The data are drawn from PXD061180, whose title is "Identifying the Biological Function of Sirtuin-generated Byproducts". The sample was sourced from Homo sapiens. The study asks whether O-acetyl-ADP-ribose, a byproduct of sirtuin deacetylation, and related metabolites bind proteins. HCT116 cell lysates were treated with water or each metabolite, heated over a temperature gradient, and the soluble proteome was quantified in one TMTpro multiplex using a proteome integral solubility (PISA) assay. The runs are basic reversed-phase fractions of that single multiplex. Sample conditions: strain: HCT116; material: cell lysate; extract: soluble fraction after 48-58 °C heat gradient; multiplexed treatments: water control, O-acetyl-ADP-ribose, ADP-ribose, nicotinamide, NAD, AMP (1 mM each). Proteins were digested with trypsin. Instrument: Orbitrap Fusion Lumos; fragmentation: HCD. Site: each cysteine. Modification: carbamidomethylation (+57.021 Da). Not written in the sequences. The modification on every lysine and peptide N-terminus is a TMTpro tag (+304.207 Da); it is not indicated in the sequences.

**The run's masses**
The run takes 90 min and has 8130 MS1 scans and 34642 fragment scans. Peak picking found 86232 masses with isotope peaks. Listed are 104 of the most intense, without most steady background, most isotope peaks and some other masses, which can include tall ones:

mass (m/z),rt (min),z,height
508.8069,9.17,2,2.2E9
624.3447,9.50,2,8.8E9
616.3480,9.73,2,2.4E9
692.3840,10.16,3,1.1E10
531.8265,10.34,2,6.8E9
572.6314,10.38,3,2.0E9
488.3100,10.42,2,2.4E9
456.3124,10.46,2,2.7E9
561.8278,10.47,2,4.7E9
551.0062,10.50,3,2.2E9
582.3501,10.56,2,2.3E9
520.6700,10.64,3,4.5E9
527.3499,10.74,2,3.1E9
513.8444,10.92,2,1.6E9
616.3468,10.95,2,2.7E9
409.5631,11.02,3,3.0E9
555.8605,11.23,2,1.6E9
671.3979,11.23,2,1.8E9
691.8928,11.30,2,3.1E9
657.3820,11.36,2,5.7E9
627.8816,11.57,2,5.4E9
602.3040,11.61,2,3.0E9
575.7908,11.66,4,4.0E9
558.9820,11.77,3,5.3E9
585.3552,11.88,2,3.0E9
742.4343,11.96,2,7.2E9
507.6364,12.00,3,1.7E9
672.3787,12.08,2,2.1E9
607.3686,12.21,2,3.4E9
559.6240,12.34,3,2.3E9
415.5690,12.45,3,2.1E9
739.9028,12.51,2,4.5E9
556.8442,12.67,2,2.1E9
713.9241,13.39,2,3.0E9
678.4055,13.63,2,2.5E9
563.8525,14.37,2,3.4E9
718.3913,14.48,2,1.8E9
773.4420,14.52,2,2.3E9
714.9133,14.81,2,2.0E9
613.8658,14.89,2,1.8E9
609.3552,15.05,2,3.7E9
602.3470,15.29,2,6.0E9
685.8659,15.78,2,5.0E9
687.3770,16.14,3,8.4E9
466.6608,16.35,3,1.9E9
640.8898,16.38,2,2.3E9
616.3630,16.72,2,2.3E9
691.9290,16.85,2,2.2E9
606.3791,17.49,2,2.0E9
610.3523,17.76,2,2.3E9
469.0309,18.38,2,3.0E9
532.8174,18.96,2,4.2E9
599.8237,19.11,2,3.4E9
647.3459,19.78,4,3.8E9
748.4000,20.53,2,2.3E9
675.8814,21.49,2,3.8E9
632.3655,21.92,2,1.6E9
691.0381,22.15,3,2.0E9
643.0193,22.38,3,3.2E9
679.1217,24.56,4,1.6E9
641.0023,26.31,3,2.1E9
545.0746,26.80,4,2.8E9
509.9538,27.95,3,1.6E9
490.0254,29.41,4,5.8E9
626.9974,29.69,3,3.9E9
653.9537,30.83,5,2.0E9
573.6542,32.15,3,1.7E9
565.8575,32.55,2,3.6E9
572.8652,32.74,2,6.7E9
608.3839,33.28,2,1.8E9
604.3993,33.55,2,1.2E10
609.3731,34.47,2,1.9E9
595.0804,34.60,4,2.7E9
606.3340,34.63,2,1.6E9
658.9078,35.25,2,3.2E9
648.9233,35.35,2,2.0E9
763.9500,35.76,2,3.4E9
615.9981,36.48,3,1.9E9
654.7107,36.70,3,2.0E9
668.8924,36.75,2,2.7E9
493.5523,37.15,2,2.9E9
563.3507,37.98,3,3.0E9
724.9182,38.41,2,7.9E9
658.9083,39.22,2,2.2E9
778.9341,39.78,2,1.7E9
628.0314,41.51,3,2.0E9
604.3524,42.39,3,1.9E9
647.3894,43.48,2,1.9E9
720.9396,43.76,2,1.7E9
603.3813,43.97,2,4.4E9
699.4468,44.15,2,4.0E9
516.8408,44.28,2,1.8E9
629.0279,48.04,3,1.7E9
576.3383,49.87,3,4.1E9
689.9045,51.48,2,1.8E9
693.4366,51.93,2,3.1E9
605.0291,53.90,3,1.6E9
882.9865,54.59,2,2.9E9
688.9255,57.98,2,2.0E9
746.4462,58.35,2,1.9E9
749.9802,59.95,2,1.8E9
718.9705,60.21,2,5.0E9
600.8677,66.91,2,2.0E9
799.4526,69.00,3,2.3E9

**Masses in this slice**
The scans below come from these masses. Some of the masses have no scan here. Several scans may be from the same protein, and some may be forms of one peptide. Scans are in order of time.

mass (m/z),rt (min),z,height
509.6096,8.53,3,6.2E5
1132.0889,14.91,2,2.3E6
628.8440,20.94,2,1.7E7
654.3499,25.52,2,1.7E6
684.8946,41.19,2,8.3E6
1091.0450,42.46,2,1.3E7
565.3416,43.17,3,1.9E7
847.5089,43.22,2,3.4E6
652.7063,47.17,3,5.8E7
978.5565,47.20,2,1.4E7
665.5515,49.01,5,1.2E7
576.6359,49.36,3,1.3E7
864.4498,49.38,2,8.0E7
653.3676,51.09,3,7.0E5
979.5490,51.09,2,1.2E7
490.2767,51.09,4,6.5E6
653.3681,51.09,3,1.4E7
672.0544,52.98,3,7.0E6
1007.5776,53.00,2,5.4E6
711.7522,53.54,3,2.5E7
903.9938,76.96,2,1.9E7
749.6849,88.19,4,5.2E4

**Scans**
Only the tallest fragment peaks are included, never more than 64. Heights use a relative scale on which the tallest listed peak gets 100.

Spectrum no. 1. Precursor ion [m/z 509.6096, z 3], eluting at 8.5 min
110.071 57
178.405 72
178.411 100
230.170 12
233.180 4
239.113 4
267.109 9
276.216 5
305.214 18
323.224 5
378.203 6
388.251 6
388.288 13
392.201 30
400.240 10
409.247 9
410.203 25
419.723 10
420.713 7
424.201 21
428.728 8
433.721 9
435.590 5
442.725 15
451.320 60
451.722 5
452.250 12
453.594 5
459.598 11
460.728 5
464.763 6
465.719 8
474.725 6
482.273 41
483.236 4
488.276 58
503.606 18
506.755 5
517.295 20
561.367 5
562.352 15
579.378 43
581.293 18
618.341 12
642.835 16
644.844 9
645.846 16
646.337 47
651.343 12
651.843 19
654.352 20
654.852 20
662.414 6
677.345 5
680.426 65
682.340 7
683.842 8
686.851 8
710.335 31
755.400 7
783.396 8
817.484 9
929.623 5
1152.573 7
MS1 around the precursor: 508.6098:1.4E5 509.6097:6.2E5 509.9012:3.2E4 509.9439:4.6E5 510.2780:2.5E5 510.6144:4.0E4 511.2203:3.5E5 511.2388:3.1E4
Best match: M(ox)EEHTQK
Certainty: 0.99
Identified fragments: 680.426 y3, 451.320 y1, 488.276 precursor-CH4SO^3, 110.071 H immonium, 646.337 b3-CH4SO, 579.378 y2, 710.335 b3, 424.201 b4^2, 517.295 b2-CH4SO, 503.606 precursor-H2O^3, 305.214 tag ion, 581.293 b2, 562.352 y2-NH3, 452.250 b1, 400.240 y4-H2O^2, 817.484 y4, 409.247 y4^2, 465.719 b5-H2O^2, 783.396 b4-CH4SO, 682.340 a3, 474.725 b5^2, 662.414 y3-H2O, 464.763 y5-H2O^2, 561.367 y2-H2O

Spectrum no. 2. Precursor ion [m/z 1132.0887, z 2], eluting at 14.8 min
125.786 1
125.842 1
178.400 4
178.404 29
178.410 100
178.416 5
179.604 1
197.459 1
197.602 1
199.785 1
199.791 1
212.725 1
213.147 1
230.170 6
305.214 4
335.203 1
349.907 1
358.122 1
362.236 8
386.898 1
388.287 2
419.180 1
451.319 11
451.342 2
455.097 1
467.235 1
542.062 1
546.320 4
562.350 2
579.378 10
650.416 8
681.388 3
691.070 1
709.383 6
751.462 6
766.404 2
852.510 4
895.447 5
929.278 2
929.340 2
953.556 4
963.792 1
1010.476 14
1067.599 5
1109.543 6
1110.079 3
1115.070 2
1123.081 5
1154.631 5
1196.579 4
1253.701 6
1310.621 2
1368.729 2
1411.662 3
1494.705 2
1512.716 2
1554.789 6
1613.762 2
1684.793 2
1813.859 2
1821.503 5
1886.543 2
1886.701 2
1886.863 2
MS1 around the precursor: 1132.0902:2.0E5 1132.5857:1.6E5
Best match: GPSYGEDVSNTTTAQK
Certainty: 0.99
Identified fragments: 1010.476 b7, 451.319 y1, 579.378 y2, 362.236 b1, 650.416 y3, 1253.701 y9, 1109.543 b8, 751.462 y4, 709.383 b4, 1554.789 y12, 1154.631 y8, 895.447 b6, 1067.599 y7, 1123.081 precursor-H2O^2, 852.510 y5, 546.320 b3, 1196.579 b9, 953.556 y6, 305.214 tag ion, 681.388 a4, 1411.662 b11, 766.404 b5, 1512.716 b12, 1684.793 b14, 1310.621 b10, 1368.729 y10, 1613.762 b13, 562.350 y2-NH3, 1494.705 b12-H2O

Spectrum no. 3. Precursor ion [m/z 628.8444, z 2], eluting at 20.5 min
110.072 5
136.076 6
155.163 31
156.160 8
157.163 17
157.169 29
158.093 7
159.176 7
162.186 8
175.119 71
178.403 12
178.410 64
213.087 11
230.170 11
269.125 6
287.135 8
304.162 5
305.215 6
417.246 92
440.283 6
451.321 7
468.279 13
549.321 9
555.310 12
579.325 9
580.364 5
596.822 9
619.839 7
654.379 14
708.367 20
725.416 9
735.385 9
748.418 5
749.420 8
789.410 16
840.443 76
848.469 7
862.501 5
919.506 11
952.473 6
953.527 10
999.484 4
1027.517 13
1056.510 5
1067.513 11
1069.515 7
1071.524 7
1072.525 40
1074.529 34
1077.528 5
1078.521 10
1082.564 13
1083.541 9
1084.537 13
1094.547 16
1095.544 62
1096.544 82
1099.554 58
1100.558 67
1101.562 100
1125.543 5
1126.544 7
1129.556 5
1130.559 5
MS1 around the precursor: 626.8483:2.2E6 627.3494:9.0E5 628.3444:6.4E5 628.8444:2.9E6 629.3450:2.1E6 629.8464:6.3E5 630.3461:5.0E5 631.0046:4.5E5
Best match: YSVADIER
Certainty: 0.99
Identified fragments: 417.246 y3, 840.443 b5, 175.119 y1, 789.410 y7, 654.379 b3, 1082.564 b7, 468.279 b1, 555.310 b2, 953.527 b6, 725.416 b4, 287.135 y2-NH3, 619.839 precursor-H2O^2, 158.093 y1-NH3, 305.215 tag ion, 136.076 Y immonium, 440.283 a1, 304.162 y2

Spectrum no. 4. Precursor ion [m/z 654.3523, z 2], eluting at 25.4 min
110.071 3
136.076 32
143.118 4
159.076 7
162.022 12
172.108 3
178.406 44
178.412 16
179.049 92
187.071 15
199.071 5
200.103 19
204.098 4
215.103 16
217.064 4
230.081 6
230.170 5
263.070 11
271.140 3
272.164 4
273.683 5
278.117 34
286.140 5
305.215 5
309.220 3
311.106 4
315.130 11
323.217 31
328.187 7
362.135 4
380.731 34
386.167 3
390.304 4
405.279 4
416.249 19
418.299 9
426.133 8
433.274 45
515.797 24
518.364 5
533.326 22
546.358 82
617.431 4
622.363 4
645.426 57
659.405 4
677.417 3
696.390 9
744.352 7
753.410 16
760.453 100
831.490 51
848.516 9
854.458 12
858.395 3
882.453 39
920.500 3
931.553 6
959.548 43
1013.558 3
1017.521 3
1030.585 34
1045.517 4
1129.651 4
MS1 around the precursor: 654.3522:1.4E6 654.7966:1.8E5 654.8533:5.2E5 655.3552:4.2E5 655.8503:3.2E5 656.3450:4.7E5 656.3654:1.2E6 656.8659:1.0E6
Best match: QIVDAQAVC
Certainty: 0.99
Identified fragments: 760.453 b4, 179.049 y1, 546.358 b2, 645.426 b3, 831.490 b5, 433.274 b1, 959.548 b6, 278.117 y2, 1030.585 b7, 200.103 int AQ, 215.103 int VD, 187.071 int DA, 315.130 int DAQ, 328.187 int IVD, 159.076 int DA-CO, 931.553 a6, 518.364 a2, 305.215 tag ion, 286.140 int VDA, 1129.651 b8, 405.279 a1, 617.431 a3, 858.395 y8-NH3, 1013.558 b7-NH3, 271.140 int AQA, 172.108 int AQ-CO, 386.167 int DAQA

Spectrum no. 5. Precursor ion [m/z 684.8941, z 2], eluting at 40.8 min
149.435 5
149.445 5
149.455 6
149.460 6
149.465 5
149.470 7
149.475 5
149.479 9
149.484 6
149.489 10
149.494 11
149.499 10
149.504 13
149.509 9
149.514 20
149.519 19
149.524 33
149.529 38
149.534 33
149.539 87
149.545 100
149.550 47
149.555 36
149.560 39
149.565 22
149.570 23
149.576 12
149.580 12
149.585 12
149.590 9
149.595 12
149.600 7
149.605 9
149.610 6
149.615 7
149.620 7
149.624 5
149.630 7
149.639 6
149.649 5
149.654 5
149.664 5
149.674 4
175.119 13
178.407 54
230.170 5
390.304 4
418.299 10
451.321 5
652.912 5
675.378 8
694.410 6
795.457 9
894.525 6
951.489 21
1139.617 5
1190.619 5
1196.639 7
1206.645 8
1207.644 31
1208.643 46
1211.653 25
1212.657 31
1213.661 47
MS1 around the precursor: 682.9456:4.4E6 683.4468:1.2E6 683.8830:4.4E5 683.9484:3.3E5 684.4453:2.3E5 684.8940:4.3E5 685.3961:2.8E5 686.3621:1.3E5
Best match: IFETVNSVR
Certainty: 0.90
Identified fragments: 951.489 y8, 175.119 y1, 418.299 b1, 795.457 b4, 675.378 y6, 694.410 b3, 894.525 b5, 390.304 a1

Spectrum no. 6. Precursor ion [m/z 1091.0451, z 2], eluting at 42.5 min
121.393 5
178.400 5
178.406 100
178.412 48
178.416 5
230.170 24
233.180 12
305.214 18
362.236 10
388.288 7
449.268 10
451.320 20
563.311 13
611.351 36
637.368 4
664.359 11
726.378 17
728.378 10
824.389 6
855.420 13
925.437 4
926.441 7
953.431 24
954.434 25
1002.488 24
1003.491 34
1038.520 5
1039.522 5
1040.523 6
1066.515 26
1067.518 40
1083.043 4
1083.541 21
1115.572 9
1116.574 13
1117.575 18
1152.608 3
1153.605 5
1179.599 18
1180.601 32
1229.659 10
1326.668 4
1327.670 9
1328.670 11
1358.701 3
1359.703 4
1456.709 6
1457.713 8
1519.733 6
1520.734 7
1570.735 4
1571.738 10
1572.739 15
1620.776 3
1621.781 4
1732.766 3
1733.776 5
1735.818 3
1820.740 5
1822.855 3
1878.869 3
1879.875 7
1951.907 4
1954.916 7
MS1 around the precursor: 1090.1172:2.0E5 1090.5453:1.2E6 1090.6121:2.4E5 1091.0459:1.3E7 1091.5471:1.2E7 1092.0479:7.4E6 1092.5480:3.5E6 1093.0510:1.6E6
Best match: GSNTCELIFEDCK
Certainty: 0.99
Identified fragments: 611.351 y2, 1066.515 b7, 954.434 b6 isotope, 953.431 b6, 1002.488 y5, 451.320 y1, 305.214 tag ion, 1179.599 b8, 726.378 y3, 563.311 b3, 855.420 y4, 664.359 b4, 362.236 b1, 449.268 b2, 1115.572 y6, 824.389 b5, 1040.523 a7 2nd isotope, 1039.522 a7 isotope, 1038.520 a7, 1326.668 b9, 1570.735 b11, 925.437 a6

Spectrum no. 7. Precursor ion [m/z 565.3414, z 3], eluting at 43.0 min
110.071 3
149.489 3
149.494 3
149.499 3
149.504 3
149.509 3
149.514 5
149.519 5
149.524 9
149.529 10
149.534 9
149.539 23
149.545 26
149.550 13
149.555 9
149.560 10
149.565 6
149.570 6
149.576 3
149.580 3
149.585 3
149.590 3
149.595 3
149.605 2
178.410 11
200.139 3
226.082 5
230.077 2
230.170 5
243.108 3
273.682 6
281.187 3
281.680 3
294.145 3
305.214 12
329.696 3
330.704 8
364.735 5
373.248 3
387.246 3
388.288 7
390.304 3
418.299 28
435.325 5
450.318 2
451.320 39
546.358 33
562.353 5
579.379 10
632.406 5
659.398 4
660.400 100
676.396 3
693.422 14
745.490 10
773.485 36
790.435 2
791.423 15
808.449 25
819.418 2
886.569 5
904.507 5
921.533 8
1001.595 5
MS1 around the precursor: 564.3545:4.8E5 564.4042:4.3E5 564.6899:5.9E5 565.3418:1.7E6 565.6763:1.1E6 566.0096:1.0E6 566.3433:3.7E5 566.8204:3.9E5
Best match: LQNIIDNQK
Certainty: 0.99
Identified fragments: 660.400 b3, 451.320 y1, 773.485 b4, 546.358 b2, 418.299 b1, 808.449 y4, 791.423 y4-NH3, 693.422 y3, 305.214 tag ion, 745.490 a4, 579.379 y2, 921.533 y5, 632.406 a3, 886.569 b5, 904.507 y5-NH3, 562.353 y2-NH3, 1001.595 b6, 676.396 y3-NH3, 281.680 y2-NH3^2, 243.108 int QN, 390.304 a1, 230.077 int DN, 790.435 y4-H2O

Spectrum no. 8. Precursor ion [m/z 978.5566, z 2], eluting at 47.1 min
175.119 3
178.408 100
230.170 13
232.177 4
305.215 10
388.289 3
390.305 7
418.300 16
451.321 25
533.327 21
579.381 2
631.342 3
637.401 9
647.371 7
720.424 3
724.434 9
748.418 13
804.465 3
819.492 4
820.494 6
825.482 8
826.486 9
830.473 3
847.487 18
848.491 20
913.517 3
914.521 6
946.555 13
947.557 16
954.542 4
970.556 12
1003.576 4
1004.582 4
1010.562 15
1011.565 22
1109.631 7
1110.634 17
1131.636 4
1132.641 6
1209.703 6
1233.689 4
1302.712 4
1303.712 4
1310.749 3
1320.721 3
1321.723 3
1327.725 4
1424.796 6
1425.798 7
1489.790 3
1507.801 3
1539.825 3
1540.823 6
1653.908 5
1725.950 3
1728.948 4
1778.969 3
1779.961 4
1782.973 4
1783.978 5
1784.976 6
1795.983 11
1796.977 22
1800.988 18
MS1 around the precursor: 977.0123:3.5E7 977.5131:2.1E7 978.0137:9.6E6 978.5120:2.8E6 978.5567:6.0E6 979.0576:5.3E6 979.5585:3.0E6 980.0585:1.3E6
Best match: LDNTVVGQTSWK
Certainty: 0.99
Identified fragments: 451.321 y1, 533.327 b2, 847.487 b5, 418.300 b1, 1010.562 y6, 946.555 b6, 748.418 b4, 305.215 tag ion, 637.401 y2, 724.434 y3, 825.482 y4, 1109.631 y7, 647.371 b3, 390.305 a1, 1004.582 b7 isotope, 819.492 a5, 1003.576 b7, 1131.636 b8, 720.424 a4

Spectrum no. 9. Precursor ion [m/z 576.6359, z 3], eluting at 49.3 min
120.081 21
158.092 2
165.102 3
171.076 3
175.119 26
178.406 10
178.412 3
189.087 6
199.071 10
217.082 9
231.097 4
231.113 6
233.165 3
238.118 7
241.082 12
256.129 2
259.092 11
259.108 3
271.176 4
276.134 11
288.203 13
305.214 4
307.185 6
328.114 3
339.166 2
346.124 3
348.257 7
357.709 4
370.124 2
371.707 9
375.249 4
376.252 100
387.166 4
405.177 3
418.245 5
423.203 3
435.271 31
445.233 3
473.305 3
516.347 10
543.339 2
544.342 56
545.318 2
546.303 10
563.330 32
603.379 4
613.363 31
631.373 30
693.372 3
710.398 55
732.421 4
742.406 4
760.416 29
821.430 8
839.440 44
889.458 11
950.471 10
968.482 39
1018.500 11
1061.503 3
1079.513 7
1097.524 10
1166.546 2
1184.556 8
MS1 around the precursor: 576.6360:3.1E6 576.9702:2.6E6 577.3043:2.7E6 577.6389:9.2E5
Best match: APASEEEFQFLR
Certainty: 0.99
Identified fragments: 376.252 b1, 544.342 b3, 710.398 y5, 839.440 y6, 968.482 y7, 563.330 y4, 613.363 b4-H2O, 435.271 y3, 631.373 b4, 760.416 b5, 175.119 y1, 120.081 F immonium, 288.203 y2, 241.082 int EE-H2O, 259.092 int EE, 276.134 int FQ, 889.458 b6, 1018.500 b7, 516.347 a3, 950.471 y7-H2O, 199.071 int SE-H2O, 1097.524 y8, 546.303 y4-NH3, 217.082 int SE, 1184.556 y9, 821.430 y6-H2O, 348.257 a1, 1079.513 y8-H2O, 238.118 int PAS-H2O, 189.087 int SE-CO, 418.245 y3-NH3, 387.166 int EFQ-H2O, 305.214 tag ion, 271.176 y2-NH3, 603.379 a4, 742.406 b5-H2O, 732.421 a5, 231.097 int EE-CO, 473.305 b2, 346.124 int SEE, 693.372 y5-NH3, 405.177 int EFQ, 328.114 int SEE-H2O, 423.203 int FQF, 158.092 y1-NH3, 545.318 y4-H2O, 256.129 int PAS, 1166.546 y9-H2O

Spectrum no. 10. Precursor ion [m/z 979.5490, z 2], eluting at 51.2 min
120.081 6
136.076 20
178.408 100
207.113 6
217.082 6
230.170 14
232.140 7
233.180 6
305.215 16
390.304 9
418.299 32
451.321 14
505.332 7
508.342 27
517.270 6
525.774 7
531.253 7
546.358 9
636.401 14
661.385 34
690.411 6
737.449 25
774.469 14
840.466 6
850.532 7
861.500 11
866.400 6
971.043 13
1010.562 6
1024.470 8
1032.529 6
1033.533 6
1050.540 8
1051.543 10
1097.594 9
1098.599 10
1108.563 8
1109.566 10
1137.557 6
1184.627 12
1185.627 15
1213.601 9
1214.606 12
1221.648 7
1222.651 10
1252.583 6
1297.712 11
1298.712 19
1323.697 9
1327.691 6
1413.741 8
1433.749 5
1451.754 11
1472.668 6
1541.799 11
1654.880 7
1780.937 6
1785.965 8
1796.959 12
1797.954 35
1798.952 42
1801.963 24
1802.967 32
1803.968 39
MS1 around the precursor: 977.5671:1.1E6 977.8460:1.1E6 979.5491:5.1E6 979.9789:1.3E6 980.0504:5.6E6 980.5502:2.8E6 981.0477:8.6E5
Best match: LQDLSSCITQGK
Certainty: 0.99
Identified fragments: 661.385 b3, 418.299 b1, 508.342 y2, 737.449 y4, 305.215 tag ion, 1185.627 y8 isotope, 451.321 y1, 636.401 y3, 774.469 b4, 971.043 precursor-NH3^2, 1184.627 y8, 861.500 b5, 1297.712 y9, 1109.566 b7 isotope, 1222.651 b8 isotope, 1098.599 y7 isotope, 390.304 a1, 546.358 b2, 1097.594 y7, 1108.563 b7, 850.532 y5, 1221.648 b8, 1010.562 y6

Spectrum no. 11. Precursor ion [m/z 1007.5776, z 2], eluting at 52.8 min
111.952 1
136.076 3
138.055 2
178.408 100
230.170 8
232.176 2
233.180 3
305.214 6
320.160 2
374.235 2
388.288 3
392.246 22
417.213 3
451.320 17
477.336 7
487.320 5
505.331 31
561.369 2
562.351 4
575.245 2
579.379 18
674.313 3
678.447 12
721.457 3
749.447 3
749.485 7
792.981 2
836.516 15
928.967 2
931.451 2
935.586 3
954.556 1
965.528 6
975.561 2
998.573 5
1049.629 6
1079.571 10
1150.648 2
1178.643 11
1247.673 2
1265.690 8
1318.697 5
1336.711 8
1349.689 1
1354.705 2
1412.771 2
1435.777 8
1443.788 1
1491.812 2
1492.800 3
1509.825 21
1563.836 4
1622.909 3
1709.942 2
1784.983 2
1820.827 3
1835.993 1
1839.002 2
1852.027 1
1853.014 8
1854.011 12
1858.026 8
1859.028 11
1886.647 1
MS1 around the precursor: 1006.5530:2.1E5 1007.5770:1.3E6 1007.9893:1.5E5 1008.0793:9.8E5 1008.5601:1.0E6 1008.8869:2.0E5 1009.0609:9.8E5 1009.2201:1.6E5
Best match: SLPFSENVSAVQK
Certainty: 0.99
Identified fragments: 505.331 b2, 392.246 b1, 1509.825 y11, 579.379 y2, 451.320 y1, 836.516 y5, 678.447 y3, 1178.643 b8, 1079.571 b7, 1435.777 b11, 1336.711 b10, 477.336 a2, 749.485 y4, 965.528 b6, 305.214 tag ion, 1049.629 y7, 487.320 b2-H2O, 1318.697 b10-H2O, 998.573 precursor-H2O^2, 1563.836 b12, 562.351 y2-NH3, 1492.800 y11-NH3, 935.586 y6, 674.313 int PFSENV, 721.457 a4, 749.447 b4, 1622.909 y12, 1491.812 y11-H2O, 575.245 int PFSEN, 561.369 y2-H2O, 1150.648 a8, 1412.771 y10

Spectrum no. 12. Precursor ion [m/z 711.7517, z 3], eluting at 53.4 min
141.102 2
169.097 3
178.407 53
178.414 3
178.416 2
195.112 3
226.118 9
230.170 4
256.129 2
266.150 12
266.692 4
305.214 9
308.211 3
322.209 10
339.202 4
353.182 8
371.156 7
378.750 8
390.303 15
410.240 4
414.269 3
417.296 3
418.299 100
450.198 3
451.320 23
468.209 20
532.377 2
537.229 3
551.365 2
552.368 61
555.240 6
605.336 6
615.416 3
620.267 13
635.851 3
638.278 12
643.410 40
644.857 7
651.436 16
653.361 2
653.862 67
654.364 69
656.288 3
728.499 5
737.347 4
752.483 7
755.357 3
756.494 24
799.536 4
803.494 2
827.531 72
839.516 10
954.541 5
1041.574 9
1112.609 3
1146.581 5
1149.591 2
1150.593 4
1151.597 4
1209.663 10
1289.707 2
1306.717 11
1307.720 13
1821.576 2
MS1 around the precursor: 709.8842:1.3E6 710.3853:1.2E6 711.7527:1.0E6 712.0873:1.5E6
Best match: IPQLAPPASDSTVTK
Certainty: 0.99
Identified fragments: 418.299 b1, 827.531 b5, 654.364 y10^2 isotope, 653.862 y10^2, 552.368 y2, 643.410 b3, 756.494 b4, 451.320 y1, 468.209 int PPASD, 651.436 y3, 390.303 a1, 1307.720 y10 isotope, 266.150 int APP, 1306.717 y10, 839.516 y5, 1209.663 y9, 1041.574 y7, 305.214 tag ion, 226.118 int PQ, 353.182 int PPAS, 752.483 y4, 644.857 y10-H2O^2, 371.156 int PASD, 605.336 y9^2, 555.240 int PPASDS, 954.541 y6, 728.499 a4, 339.202 int PQL, 799.536 a5, 410.240 int PQLA, 1112.609 y8, 195.112 int PP, 615.416 a3, 169.097 int AP, 141.102 int AP-CO, 256.129 int PAS

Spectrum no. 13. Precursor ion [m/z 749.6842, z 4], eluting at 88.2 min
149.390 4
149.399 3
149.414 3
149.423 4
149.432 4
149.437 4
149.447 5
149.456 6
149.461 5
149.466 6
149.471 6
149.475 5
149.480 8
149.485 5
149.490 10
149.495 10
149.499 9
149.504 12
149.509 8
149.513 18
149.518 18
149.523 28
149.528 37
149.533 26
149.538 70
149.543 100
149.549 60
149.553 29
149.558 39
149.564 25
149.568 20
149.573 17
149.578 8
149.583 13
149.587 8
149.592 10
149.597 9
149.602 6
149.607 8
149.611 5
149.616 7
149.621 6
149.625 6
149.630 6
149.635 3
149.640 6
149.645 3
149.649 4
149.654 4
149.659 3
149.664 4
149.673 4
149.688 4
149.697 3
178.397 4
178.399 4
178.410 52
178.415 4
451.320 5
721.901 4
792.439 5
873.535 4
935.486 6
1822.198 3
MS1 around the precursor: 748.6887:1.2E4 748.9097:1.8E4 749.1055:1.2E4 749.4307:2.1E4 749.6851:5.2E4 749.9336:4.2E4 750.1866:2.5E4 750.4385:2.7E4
Best match: unknown

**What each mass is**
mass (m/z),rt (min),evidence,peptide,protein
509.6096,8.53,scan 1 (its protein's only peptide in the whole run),M(ox)EEHTQK,STK10 (rests on one peptide)
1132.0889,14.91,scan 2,GPSYGEDVSNTTTAQK,PML
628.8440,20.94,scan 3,YSVADIER,NDC80
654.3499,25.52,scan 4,QIVDAQAVC,PML
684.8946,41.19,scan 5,IFETVNSVR,PKN2
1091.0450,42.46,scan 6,GSNTCELIFEDCK,IVD
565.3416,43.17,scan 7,LQNIIDNQK,NDC80
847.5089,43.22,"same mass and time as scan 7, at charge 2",LQNIIDNQK,NDC80
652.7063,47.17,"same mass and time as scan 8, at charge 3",LDNTVVGQTSWK,PKN2 (or a close relative)
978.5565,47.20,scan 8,LDNTVVGQTSWK,PKN2 (or a close relative)
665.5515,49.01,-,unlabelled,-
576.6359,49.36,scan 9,APASEEEFQFLR,PML
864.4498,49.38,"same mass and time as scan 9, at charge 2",APASEEEFQFLR,PML
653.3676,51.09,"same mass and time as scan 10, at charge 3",LQDLSSCITQGK,PML
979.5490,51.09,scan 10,LQDLSSCITQGK,PML
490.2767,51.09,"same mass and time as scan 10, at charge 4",LQDLSSCITQGK,PML
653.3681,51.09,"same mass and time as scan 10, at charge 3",LQDLSSCITQGK,PML
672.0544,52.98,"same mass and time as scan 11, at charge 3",SLPFSENVSAVQK,PKN2
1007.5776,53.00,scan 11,SLPFSENVSAVQK,PKN2
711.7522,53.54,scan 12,IPQLAPPASDSTVTK,PKN2
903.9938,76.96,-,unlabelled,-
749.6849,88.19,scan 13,unlabelled,-

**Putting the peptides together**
- Scans 2, 4, 9 and 10: 4 peptides of Protein PML (PML, P29590). These scans cover residues 45-56, 121-129, 383-394 and 461-476 of its 882 residues.
- Scans 3 and 7: 2 peptides of Kinetochore protein NDC80 homolog (NDC80, O14777). These scans cover residues 352-368 of its 642 residues.
- Scans 5, 8, 11 and 12: 4 peptides of Serine/threonine-protein kinase N2 (PKN2, Q16513). These scans cover residues 21-33, 399-410, 551-565 and 708-716 of its 984 residues. 1 of the peptides could also come from a close relative.